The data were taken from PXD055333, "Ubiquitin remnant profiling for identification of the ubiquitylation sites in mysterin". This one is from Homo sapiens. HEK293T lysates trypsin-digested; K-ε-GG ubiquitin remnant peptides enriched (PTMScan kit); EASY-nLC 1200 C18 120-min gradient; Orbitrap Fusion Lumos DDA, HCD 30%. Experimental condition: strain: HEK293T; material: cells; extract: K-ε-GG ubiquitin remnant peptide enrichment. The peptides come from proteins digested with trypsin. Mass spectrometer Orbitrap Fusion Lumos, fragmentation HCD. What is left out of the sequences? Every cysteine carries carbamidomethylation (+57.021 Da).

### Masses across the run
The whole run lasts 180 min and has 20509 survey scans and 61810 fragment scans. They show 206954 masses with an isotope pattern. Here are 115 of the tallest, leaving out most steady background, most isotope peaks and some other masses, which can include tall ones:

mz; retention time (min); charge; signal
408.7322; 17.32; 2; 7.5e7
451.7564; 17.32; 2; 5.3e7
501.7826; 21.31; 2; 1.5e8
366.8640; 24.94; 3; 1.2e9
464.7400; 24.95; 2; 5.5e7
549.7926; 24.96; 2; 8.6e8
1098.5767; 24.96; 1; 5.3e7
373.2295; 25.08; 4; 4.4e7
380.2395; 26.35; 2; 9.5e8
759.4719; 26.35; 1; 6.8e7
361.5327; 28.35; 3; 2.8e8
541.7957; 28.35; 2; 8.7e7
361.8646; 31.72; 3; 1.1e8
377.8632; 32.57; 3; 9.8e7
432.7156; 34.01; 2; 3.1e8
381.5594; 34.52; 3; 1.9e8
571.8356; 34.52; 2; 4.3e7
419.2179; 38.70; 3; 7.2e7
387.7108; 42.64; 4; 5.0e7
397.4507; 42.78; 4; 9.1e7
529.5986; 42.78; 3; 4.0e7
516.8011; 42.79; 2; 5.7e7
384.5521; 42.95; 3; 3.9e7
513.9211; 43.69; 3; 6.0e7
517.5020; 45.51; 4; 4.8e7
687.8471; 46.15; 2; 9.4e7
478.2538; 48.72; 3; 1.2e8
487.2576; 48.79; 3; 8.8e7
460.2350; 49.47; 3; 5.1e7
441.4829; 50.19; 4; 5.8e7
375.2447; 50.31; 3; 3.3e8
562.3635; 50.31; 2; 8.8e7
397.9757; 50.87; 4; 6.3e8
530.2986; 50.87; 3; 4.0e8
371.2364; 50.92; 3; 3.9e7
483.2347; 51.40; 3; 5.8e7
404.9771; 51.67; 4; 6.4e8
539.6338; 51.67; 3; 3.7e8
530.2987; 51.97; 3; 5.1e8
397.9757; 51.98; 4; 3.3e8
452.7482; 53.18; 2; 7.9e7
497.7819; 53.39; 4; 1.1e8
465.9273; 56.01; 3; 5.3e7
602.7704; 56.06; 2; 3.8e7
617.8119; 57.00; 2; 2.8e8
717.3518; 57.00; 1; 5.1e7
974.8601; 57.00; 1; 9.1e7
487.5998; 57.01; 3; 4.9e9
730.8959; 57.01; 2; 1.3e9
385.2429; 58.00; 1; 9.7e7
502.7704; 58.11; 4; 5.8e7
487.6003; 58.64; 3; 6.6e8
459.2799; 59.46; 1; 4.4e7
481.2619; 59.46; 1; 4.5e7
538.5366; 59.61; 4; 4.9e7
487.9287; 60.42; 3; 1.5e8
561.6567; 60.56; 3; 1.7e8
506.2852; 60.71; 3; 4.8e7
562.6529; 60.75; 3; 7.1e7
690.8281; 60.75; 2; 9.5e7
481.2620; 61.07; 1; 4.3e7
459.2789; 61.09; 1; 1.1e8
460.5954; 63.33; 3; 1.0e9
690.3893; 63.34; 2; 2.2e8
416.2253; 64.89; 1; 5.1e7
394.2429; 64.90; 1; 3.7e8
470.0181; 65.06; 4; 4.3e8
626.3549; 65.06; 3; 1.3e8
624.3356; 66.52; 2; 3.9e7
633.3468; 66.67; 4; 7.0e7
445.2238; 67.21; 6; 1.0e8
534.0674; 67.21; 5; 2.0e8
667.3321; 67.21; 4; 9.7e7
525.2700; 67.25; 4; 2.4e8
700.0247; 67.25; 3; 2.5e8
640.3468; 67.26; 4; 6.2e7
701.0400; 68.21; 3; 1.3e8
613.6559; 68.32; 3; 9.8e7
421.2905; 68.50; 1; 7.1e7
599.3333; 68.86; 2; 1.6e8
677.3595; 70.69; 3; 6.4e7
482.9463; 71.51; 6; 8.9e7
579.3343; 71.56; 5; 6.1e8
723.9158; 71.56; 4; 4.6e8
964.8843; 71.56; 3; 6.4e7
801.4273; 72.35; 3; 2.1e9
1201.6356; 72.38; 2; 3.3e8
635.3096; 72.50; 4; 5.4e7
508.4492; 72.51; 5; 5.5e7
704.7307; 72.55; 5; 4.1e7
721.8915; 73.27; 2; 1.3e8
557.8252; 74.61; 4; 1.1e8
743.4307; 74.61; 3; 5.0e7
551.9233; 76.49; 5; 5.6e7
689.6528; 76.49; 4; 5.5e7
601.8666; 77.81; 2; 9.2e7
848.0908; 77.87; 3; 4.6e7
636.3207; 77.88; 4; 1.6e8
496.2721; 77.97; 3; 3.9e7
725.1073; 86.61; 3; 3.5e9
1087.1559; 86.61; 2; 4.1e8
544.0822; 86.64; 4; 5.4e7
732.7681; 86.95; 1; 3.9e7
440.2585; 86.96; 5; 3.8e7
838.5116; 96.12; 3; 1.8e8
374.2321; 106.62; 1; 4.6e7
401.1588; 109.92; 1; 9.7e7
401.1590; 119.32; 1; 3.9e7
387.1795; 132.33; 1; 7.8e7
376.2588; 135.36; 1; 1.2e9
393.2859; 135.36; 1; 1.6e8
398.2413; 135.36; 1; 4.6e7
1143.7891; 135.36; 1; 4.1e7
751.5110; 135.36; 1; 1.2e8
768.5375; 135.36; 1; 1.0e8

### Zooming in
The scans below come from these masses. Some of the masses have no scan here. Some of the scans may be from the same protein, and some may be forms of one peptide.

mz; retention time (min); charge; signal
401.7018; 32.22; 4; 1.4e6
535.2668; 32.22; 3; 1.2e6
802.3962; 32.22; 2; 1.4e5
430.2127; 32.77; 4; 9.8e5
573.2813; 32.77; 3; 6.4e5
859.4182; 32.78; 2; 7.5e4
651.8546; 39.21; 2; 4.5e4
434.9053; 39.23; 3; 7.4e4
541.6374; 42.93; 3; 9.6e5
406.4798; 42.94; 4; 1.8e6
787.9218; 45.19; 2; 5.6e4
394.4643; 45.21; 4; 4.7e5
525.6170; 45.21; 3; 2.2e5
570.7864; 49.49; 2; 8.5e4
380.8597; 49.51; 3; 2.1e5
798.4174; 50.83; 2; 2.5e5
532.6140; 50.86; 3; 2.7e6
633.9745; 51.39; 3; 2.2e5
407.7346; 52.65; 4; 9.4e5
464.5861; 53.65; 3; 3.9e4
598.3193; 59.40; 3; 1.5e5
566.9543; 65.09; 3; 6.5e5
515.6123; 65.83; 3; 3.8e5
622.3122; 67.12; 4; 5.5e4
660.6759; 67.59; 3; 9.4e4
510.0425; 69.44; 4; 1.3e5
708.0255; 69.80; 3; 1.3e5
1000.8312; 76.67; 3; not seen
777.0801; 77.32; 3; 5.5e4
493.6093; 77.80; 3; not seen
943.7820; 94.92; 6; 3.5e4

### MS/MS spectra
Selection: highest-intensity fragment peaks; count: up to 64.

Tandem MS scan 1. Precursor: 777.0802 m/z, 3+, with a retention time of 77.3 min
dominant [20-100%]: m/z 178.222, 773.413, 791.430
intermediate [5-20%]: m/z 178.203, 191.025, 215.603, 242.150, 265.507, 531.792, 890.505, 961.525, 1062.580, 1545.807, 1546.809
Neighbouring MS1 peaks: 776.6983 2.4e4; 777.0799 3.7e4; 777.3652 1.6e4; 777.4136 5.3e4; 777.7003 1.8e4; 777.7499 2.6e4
Peak labels: 791.430 [y6] | 890.505 [y7] | 961.525 [y8] | 1062.580 [y9] | 531.792 [y9(2+)] | 1545.807 [y14] | 773.413 [y14(2+)] | 242.150 [b3] | 1546.809 [y14 isotope]
Peptide candidates:
* AGLLTEQAPGDTLTAVESK(gg)VSK | 85%
* something else | 15%
Protein: Vacuolar protein sorting-associated protein 33B (VPS33B, Q9H267)

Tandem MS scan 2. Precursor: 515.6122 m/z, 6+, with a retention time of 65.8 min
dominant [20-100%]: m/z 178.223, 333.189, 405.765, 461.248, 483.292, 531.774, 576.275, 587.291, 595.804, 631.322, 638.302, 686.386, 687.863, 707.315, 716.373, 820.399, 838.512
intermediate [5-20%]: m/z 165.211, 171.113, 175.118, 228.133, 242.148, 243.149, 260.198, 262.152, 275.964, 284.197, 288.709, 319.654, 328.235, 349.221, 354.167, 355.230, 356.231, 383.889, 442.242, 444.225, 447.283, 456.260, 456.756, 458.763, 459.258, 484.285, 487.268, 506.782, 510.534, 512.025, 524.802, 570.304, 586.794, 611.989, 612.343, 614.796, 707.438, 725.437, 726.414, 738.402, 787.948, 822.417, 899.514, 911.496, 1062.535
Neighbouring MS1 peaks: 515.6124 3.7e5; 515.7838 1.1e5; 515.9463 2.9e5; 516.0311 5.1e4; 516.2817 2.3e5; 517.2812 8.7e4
Peak labels: -
Peptide candidates: none found

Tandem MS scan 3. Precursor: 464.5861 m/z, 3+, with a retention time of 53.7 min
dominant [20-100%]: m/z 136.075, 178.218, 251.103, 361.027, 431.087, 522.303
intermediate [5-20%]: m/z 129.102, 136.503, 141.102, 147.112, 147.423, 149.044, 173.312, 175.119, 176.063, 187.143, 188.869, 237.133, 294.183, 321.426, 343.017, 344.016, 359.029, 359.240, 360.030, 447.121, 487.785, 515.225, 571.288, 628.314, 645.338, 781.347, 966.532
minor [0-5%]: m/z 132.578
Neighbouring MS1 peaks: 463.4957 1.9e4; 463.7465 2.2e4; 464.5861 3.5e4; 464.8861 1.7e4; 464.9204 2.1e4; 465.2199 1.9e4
Peak labels: 175.119 [y1] | 359.240 [y3] | 522.303 [y4] | 237.133 [b2] | 515.225 [b4] | 628.314 [b5] | 136.075 [Imm-Y]
Peptide candidates:
* VHYDLK(gg)YALR | 99%
Protein: Vacuolar protein sorting-associated protein 18 homolog (VPS18, Q9P253)

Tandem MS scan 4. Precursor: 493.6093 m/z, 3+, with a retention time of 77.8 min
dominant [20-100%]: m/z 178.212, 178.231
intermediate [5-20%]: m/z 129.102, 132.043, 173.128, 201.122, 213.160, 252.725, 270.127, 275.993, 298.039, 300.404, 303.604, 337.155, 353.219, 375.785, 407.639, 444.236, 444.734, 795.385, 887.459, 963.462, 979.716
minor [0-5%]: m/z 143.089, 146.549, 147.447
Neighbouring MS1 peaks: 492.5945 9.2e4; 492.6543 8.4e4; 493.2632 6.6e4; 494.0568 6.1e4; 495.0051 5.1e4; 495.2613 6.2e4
Peak labels: 795.385 [y5] | 201.122 [b2] | 173.128 [a2]
Peptide candidates:
* SILSLGLACFK(gg)R | 60%
* something else | 40%
Protein: Target of EGR1 protein 1 (TOE1, Q96GM8), if the peptide is right

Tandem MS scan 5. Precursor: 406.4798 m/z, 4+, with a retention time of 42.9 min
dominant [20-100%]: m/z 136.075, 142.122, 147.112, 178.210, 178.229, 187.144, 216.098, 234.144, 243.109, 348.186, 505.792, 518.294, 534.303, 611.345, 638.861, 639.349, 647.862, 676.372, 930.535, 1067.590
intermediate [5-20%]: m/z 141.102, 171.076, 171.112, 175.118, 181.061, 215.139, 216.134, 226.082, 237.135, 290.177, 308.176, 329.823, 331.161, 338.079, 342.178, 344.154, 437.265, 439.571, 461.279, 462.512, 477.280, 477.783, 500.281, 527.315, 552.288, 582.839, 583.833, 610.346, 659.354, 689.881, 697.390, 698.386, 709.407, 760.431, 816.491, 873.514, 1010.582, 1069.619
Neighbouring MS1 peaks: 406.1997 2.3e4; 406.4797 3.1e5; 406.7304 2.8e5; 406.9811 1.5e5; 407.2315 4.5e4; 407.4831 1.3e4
Peak labels: 147.112 [y1] | 234.144 [y2] | 348.186 [y3] | 461.279 [y4] | 518.294 [y5] | 760.431 [y6] | 873.514 [y7] | 437.265 [y7(2+)] | 930.535 [y8] | 1067.590 [y9] | 534.303 [y9(2+)] | 583.833 [y10(2+)] | 647.862 [y11(2+)] | 215.139 [b2] | 216.134 [y2-H2O] | 331.161 [y3-NH3] | 500.281 [y5-H2O] | 638.861 [y11-H2O(2+)] | 639.349 [y11-NH3(2+)] | 187.144 [a2] | 171.112 [int. GL] | 216.098 [int. TN] | 237.135 [int. VH] | 243.109 [int. NQ] | 342.178 [int. NQV] | 344.154 [int. TNQ]
Peptide candidates:
* ITNQVHGLK(gg)GLNSK | 99%
Protein: 26S proteasome non-ATPase regulatory subunit 7 (PSMD7, P51665)

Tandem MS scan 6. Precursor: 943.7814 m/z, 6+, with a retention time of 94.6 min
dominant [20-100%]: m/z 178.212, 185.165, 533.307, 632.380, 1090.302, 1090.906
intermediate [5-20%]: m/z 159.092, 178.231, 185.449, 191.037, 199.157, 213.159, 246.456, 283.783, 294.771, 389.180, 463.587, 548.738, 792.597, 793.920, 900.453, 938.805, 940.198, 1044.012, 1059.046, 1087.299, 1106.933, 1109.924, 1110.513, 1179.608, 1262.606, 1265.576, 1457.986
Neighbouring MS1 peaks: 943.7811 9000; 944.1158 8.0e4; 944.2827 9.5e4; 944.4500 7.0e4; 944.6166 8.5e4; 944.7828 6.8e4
Peak labels: -
Peptide candidates: unassigned

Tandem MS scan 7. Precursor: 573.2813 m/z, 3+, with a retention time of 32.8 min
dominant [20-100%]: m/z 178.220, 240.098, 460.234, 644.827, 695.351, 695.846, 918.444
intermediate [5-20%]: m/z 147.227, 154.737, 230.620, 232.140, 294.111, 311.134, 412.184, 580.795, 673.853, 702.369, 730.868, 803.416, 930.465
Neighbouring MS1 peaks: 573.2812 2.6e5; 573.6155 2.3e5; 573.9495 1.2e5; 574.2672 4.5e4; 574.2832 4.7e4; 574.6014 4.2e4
Peak labels: 232.140 [y2] | 460.234 [y4] | 230.620 [y4(2+)] | 702.369 [y5] | 803.416 [y6] | 918.444 [y7] | 580.795 [y8(2+)] | 644.827 [y10(2+)] | 695.351 [y11(2+)] | 730.868 [y12(2+)] | 240.098 [b2-H2O] | 311.134 [b3-H2O] | 412.184 [b4-H2O]
Peptide candidates:
* EQATGAK(gg)DTK(gg)PMGR | 50%
* something else | 50%
Protein: Induced myeloid leukemia cell differentiation protein Mcl-1 (MCL1, Q07820), if the peptide is right

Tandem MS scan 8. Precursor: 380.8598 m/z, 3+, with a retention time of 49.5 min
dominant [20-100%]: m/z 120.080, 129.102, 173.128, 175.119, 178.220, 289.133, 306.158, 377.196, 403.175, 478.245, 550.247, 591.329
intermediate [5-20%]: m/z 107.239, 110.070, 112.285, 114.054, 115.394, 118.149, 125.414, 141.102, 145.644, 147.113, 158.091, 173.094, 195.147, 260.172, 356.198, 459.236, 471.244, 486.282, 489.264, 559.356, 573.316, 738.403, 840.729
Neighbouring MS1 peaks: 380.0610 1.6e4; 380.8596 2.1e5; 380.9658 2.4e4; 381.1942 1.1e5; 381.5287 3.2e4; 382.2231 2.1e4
Peak labels: 175.119 [y1] | 306.158 [y2] | 377.196 [y3] | 478.245 [y4] | 591.329 [y5] | 738.403 [y6] | 403.175 [b2] | 550.247 [b3] | 158.091 [y1-NH3] | 289.133 [y2-NH3] | 573.316 [y5-H2O] | 173.094 [int. TA] | 120.080 [Imm-F]
Peptide candidates:
* K(gg)CFLTAMR | 99%
Protein: E3 ubiquitin-protein ligase RNF138 (RNF138, Q8WVD3)

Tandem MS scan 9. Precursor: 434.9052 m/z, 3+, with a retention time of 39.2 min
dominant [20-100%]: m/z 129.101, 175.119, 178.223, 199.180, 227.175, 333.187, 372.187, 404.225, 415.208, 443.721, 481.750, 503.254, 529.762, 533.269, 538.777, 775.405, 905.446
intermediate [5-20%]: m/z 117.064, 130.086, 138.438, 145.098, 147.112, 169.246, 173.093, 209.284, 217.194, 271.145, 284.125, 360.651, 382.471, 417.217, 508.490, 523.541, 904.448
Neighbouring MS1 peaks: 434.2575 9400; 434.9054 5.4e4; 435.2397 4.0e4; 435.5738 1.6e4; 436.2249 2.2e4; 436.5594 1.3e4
Peak labels: 175.119 [y1] | 333.187 [y3] | 404.225 [y4] | 533.269 [y5] | 775.405 [y6] | 904.448 [y7] | 503.254 [y8(2+)] | 538.777 [y9(2+)] | 227.175 [b2] | 443.721 [y7-H2O(2+)] | 529.762 [y9-H2O(2+)] | 199.180 [a2] | 145.098 [int. AT-CO] | 173.093 [int. AT] | 372.187 [int. EK(gg)]
Peptide candidates:
* LLATEK(gg)EASAR | 99%
Protein: Induced myeloid leukemia cell differentiation protein Mcl-1 (MCL1, Q07820)

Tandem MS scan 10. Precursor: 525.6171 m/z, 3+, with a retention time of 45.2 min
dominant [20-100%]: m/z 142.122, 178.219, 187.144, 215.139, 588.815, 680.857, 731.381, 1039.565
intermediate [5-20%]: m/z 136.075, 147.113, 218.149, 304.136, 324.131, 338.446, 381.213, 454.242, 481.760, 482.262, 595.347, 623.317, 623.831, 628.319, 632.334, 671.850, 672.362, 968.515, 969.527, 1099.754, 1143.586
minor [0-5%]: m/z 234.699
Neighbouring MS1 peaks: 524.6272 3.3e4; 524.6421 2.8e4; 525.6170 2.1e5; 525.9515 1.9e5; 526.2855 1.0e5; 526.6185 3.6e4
Peak labels: 147.113 [y1] | 218.149 [y2] | 381.213 [y3] | 482.262 [y4] | 595.347 [y5] | 968.515 [y7] | 1039.565 [y8] | 588.815 [y9(2+)] | 632.334 [y10(2+)] | 680.857 [y11(2+)] | 454.242 [y11(3+)] | 731.381 [y12(2+)] | 215.139 [b2] | 623.317 [y10-H2O(2+)] | 671.850 [y11-H2O(2+)] | 187.144 [a2] | 136.075 [Imm-Y] | 969.527 [y7 isotope]
Peptide candidates:
* ITPSHAMK(gg)ITYAK | 99%
Protein: U2 small nuclear ribonucleoprotein B'' (SNRPB2, P08579)

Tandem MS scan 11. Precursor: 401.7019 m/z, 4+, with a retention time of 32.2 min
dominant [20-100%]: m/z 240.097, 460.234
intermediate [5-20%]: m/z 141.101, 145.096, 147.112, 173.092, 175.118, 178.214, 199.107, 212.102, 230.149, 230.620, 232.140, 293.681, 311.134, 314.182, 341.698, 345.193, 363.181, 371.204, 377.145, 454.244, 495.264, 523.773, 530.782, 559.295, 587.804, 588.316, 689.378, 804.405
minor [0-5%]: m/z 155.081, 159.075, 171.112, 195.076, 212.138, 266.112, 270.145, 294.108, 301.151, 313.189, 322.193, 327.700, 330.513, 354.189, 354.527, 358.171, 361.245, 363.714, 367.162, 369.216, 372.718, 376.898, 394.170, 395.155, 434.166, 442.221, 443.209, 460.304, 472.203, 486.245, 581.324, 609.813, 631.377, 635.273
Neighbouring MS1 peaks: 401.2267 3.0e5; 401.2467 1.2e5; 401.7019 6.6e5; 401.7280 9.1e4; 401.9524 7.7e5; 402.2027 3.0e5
Peak labels: 175.118 [y1] | 232.140 [y2] | 363.181 [y3] | 460.234 [y4] | 230.620 [y4(2+)] | 689.378 [y6] | 345.193 [y6(2+)] | 804.405 [y7] | 523.773 [y8(2+)] | 559.295 [y9(2+)] | 587.804 [y10(2+)] | 442.221 [y4-H2O] | 443.209 [y4-NH3] | 240.097 [b2-H2O] | 311.134 [b3-H2O] | 301.151 [a3] | 145.096 [int. AT-CO] | 155.081 [int. AT-H2O] | 159.075 [int. TG] | 173.092 [int. AT] | 212.138 [int. TK-H2O] | 230.149 [int. TK] | 314.182 [int. AK(gg)] | 358.171 [int. K(gg)D] | 371.204 [int. GAK(gg)]
Peptide candidates:
* EQATGAK(gg)DTKPMGR | 99%
Protein: Induced myeloid leukemia cell differentiation protein Mcl-1 (MCL1, Q07820)

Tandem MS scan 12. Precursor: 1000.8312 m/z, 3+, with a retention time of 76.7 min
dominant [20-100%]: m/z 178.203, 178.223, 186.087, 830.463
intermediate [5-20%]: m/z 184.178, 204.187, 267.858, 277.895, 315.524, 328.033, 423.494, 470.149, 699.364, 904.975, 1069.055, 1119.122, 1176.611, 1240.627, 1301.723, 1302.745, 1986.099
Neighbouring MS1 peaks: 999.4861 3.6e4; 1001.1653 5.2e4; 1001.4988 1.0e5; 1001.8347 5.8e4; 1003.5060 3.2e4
Peak labels: 830.463 [y8] | 904.975 [y16(2+)] | 1069.055 [y19(2+)] | 1240.627 [y22(2+)] | 186.087 [b2]
Peptide candidates:
* NASTFEDVTQVSSAYQK(gg)TVPVEAVTSK | 60%
* something else | 40%
Protein: Src substrate cortactin (CTTN, Q14247), if the peptide is right

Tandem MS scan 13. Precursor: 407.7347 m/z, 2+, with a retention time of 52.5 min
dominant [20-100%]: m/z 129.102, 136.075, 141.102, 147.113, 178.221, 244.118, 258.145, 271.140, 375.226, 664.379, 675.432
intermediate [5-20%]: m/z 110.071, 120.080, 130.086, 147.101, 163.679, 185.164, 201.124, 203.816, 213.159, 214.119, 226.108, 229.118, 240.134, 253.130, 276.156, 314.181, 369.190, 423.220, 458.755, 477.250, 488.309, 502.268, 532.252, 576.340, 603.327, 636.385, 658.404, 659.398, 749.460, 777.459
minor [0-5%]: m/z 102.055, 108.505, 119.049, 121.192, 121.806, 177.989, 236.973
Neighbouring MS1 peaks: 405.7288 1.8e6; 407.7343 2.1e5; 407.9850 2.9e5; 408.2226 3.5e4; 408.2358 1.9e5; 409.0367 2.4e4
Peak labels: -
Peptide candidates: unidentified

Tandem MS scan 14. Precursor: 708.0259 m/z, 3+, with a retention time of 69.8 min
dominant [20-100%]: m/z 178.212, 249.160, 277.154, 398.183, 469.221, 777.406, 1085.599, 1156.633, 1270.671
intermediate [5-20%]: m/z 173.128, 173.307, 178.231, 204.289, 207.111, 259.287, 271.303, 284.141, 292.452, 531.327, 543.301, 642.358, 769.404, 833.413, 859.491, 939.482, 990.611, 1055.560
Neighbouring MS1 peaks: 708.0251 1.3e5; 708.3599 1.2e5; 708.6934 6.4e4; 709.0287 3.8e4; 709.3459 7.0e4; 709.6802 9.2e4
Peak labels: 531.327 [y4] | 859.491 [y7] | 1085.599 [y9] | 543.301 [y9(2+)] | 1156.633 [y10] | 1270.671 [y11] | 777.406 [y13(2+)] | 277.154 [b2] | 642.358 [y5-NH3] | 833.413 [y14-NH3(2+)] | 249.160 [a2] | 284.141 [int. PW] | 398.183 [int. PWN] | 469.221 [int. PWNA]
Peptide candidates:
* YIYEPWNAPESIQK(gg)AAK | 85%
* YIYEPWNAPESIQKAAK(gg) | 5%
Localization is not certain.
Protein: Cryptochrome-2 (CRY2, Q49AN0)

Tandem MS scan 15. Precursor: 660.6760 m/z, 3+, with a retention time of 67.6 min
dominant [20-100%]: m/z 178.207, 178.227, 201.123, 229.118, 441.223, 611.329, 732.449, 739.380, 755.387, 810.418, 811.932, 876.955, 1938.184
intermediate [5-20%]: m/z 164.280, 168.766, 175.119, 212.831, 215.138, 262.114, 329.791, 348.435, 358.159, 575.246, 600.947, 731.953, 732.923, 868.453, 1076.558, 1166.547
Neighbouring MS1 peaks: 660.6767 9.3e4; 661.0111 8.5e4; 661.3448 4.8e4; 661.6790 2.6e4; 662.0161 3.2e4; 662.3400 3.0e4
Peak labels: 175.119 [y1] | 441.223 [y3] | 611.329 [y5] | 739.380 [y6] | 810.418 [y7] | 755.387 [y12(2+)] | 811.932 [y13(2+)] | 229.118 [b2] | 358.159 [b3] | 201.123 [a2]
Peptide candidates:
* DLEITK(gg)ENLAQAVEHR | 99%
Protein: Golgin subfamily B member 1 (GOLGB1, Q14789)

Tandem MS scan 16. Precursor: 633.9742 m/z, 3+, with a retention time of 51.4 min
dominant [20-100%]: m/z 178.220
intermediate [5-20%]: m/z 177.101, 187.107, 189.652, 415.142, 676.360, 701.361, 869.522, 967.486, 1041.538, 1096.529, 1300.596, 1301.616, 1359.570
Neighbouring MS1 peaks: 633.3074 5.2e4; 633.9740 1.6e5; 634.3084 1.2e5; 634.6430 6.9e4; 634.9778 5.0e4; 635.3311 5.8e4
Peak labels: 676.360 [y5] | 967.486 [y7] | 1096.529 [y8] | 1300.596 [y10] | 187.107 [a2]
Peptide candidates:
* VDQSAVGFEYQGK(gg)TEK | 85%
* something else | 15%
Protein: Src substrate cortactin (CTTN, Q14247)

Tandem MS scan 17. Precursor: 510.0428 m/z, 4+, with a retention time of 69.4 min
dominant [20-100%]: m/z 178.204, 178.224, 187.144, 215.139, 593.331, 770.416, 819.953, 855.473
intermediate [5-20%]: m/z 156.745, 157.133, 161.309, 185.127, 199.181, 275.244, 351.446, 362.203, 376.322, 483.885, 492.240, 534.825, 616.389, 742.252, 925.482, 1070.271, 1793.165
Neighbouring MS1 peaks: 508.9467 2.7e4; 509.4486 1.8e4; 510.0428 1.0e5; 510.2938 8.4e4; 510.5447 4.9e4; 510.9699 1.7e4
Peak labels: 362.203 [y3] | 925.482 [y7] | 770.416 [y12(2+)] | 819.953 [y13(2+)] | 855.473 [y14(2+)] | 215.139 [b2] | 492.240 [y4-NH3] | 187.144 [a2] | 157.133 [int. LA-CO] | 185.127 [int. LA]
Peptide candidates:
* TLLAVTRPFISSK(gg)FSQK | 90%
Protein: BCL2/adenovirus E1B 19 kDa protein-interacting protein 2 (BNIP2, Q12982)

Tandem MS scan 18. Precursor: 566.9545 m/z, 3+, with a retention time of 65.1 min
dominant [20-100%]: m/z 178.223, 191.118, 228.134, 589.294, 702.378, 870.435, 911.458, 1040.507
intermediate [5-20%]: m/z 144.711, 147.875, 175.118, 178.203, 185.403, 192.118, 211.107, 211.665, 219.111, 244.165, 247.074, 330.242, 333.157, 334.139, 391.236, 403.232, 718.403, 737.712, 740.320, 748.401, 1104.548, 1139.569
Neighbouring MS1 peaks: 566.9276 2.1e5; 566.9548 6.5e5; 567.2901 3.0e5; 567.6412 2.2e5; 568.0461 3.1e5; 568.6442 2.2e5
Peak labels: 244.165 [y2] | 391.236 [y3] | 748.401 [y5] | 911.458 [y6] | 1040.507 [y7] | 1139.569 [y8] | 228.134 [b2] | 211.107 [b2-NH3] | 333.157 [int. QGF]
Peptide candidates:
* VQGFQVEYK(gg)DFPK | 99%
Protein: Double-stranded RNA-binding protein Staufen homolog 1 (STAU1, O95793)

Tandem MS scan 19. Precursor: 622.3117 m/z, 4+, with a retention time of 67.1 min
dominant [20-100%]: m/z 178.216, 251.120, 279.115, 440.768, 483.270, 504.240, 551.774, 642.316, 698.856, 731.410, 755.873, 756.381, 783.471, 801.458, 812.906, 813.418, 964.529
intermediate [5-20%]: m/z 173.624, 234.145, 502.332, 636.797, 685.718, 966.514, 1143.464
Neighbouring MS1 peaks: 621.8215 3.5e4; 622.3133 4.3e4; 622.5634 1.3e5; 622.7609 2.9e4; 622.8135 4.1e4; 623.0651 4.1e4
Peak labels: 502.332 [y3] | 731.410 [y5] | 504.240 [b8(2+)] | 642.316 [b10(2+)] | 698.856 [b11(2+)] | 755.873 [b12(2+)] | 812.906 [b13(2+)] | 551.774 [b9-H2O(2+)] | 756.381 [b12(2+) isotope]
Peptide candidates:
* (ac)-MDIRPNHTIYINNMNDK(gg)IK | 85%
* something else | 15%
Protein: U2 small nuclear ribonucleoprotein B'' (SNRPB2, P08579)

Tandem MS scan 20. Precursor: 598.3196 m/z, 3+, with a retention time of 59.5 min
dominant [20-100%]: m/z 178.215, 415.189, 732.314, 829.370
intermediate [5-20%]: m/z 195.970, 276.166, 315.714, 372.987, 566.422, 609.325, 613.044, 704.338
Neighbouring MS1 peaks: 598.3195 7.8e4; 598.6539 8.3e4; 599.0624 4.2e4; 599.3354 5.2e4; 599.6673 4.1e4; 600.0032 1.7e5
Peak labels: 276.166 [y2] | 732.314 [y6] | 829.370 [y7] | 415.189 [y7(2+)]
Peptide candidates:
* AVVK(gg)EPLLPPEDDTR | 60%
* something else | 40%
Protein: Cadherin-1 (CDH1, P12830), if the peptide is right

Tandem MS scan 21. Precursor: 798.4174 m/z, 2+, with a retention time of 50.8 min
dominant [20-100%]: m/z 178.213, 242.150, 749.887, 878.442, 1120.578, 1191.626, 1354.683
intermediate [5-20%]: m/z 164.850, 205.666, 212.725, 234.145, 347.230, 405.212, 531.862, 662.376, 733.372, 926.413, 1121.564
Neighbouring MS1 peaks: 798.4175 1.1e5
Peak labels: 234.145 [y2] | 347.230 [y3] | 662.376 [y6] | 878.442 [y8] | 1120.578 [y9] | 1191.626 [y10] | 1354.683 [y11] | 242.150 [b2] | 405.212 [b3] | 733.372 [y12-NH3(2+)]
Peptide candidates:
* IQYAK(gg)TDSDIISK | 99%
Protein: U2 small nuclear ribonucleoprotein B'' (SNRPB2, P08579)

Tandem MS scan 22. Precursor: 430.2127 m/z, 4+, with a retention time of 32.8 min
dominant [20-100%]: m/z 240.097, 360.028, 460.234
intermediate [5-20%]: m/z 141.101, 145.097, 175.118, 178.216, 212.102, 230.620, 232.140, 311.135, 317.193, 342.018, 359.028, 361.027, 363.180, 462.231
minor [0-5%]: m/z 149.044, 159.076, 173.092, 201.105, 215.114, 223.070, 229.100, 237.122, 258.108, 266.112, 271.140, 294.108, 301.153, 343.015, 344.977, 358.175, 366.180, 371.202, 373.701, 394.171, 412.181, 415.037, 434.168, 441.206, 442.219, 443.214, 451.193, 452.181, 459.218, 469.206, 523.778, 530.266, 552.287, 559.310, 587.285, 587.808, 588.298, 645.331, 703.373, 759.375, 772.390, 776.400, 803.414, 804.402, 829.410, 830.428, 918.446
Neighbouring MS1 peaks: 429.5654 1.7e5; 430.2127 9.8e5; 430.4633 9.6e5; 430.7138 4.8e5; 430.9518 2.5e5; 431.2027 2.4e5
Relative to scan 11, this peptide measures about 114.04 Da heavier. Shared peaks include scan 11's y1, y2, y3, y4 and y4(2+). Shifted by that mass: scan 11's y6 to 803.414, y7 to 918.446.
Peak labels: 175.118 [y1] | 232.140 [y2] | 363.180 [y3] | 460.234 [y4] | 230.620 [y4(2+)] | 803.414 [y6] | 918.446 [y7] | 530.266 [y13(3+)] | 258.108 [b2] | 215.114 [y2-NH3] | 442.219 [y4-H2O] | 240.097 [b2-H2O] | 311.135 [b3-H2O] | 412.181 [b4-H2O] | 469.206 [b5-H2O] | 301.153 [a3] | 145.097 [int. AT-CO] | 159.076 [int. TG] | 173.092 [int. AT] | 201.105 [int. PM-CO] | 229.100 [int. PM] | 371.202 [int. GAK(gg)] | 441.206 [int. K(gg)DT-H2O] | 459.218 [int. K(gg)DT]
Peptide candidates:
* EQATGAK(gg)DTK(gg)PMGR | 85%
* something else | 15%
Protein: Induced myeloid leukemia cell differentiation protein Mcl-1 (MCL1, Q07820)

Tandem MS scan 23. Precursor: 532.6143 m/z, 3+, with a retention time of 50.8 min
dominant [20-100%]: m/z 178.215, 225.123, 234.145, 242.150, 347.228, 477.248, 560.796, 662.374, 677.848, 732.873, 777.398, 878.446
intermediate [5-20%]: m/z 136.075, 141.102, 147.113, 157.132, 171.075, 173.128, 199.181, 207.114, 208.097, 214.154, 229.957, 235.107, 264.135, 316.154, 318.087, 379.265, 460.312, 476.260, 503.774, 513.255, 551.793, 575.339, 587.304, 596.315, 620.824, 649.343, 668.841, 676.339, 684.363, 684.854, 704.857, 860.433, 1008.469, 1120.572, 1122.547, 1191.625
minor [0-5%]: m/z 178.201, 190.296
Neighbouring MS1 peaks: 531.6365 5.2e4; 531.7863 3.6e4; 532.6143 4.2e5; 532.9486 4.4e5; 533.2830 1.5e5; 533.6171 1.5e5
Same neutral mass as scan 21, at another charge and at about the same time. Shared peaks include scan 21's b2, y2, y3, y6, y8 and y10.
Peak labels: 147.113 [y1] | 234.145 [y2] | 347.228 [y3] | 460.312 [y4] | 575.339 [y5] | 662.374 [y6] | 777.398 [y7] | 878.446 [y8] | 560.796 [y9(2+)] | 1191.625 [y10] | 596.315 [y10(2+)] | 677.848 [y11(2+)] | 242.150 [b2] | 860.433 [y8-H2O] | 551.793 [y9-H2O(2+)] | 587.304 [y10-H2O(2+)] | 668.841 [y11-H2O(2+)] | 732.873 [y12-H2O(2+)] | 225.123 [b2-NH3] | 214.154 [a2] | 207.114 [int. YA-CO] | 235.107 [int. YA] | 477.248 [int. YAK(gg)] | 136.075 [Imm-Y]
Peptide candidates:
* IQYAK(gg)TDSDIISK | 99%
Protein: U2 small nuclear ribonucleoprotein B'' (SNRPB2, P08579)

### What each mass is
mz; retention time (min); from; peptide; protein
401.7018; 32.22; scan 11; EQATGAK(gg)DTKPMGR; MCL1
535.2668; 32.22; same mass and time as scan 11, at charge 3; EQATGAK(gg)DTKPMGR; MCL1
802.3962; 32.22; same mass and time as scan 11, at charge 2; EQATGAK(gg)DTKPMGR; MCL1
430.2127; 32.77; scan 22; EQATGAK(gg)DTK(gg)PMGR; MCL1
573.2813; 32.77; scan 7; EQATGAK(gg)DTK(gg)PMGR (only a guess); MCL1, if the peptide is right
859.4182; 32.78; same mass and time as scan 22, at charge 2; EQATGAK(gg)DTK(gg)PMGR; MCL1
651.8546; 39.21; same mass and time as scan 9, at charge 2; LLATEK(gg)EASAR; MCL1
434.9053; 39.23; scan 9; LLATEK(gg)EASAR; MCL1
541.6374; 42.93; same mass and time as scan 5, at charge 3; ITNQVHGLK(gg)GLNSK; PSMD7
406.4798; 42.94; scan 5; ITNQVHGLK(gg)GLNSK; PSMD7
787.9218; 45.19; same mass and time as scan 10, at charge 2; ITPSHAMK(gg)ITYAK; SNRPB2
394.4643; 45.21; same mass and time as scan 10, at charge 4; ITPSHAMK(gg)ITYAK; SNRPB2
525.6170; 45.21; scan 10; ITPSHAMK(gg)ITYAK; SNRPB2
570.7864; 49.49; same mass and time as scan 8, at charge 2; K(gg)CFLTAMR; RNF138
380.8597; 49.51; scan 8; K(gg)CFLTAMR; RNF138
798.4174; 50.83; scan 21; IQYAK(gg)TDSDIISK; SNRPB2
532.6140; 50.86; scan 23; IQYAK(gg)TDSDIISK; SNRPB2
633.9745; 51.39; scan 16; VDQSAVGFEYQGK(gg)TEK; CTTN
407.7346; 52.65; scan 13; unlabelled; -
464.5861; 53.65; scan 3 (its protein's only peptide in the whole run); VHYDLK(gg)YALR; VPS18 (rests on one peptide)
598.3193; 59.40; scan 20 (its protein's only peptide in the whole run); AVVK(gg)EPLLPPEDDTR (uncertain); CDH1, if the peptide is right (rests on one peptide)
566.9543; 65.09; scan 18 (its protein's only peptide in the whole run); VQGFQVEYK(gg)DFPK; STAU1 (rests on one peptide)
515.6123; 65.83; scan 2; unlabelled; -
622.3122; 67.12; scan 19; (ac)-MDIRPNHTIYINNMNDK(gg)IK; SNRPB2
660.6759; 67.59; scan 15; DLEITK(gg)ENLAQAVEHR; GOLGB1
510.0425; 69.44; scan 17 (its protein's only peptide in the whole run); TLLAVTRPFISSK(gg)FSQK; BNIP2 (rests on one peptide)
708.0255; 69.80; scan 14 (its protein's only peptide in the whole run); YIYEPWNAPESIQK(gg)AAK (site uncertain); CRY2 (rests on one peptide)
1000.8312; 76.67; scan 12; NASTFEDVTQVSSAYQK(gg)TVPVEAVTSK (uncertain); CTTN, if the peptide is right
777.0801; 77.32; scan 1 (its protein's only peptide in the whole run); AGLLTEQAPGDTLTAVESK(gg)VSK; VPS33B (rests on one peptide)
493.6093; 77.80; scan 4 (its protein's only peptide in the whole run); SILSLGLACFK(gg)R (uncertain); TOE1, if the peptide is right (rests on one peptide)
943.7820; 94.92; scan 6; unlabelled; -

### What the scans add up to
- Scans 9, 11 and 22: 2 peptides of Induced myeloid leukemia cell differentiation protein Mcl-1 (MCL1, Q07820). These scans cover residues 35-45 and 188-201 of its 350 residues. Scan 7 may belong here too.
- Scans 10, 19, 21 and 23: 3 peptides of U2 small nuclear ribonucleoprotein B'' (SNRPB2, P08579). These scans cover residues 1-19, 81-93 and 212-224 of its 225 residues.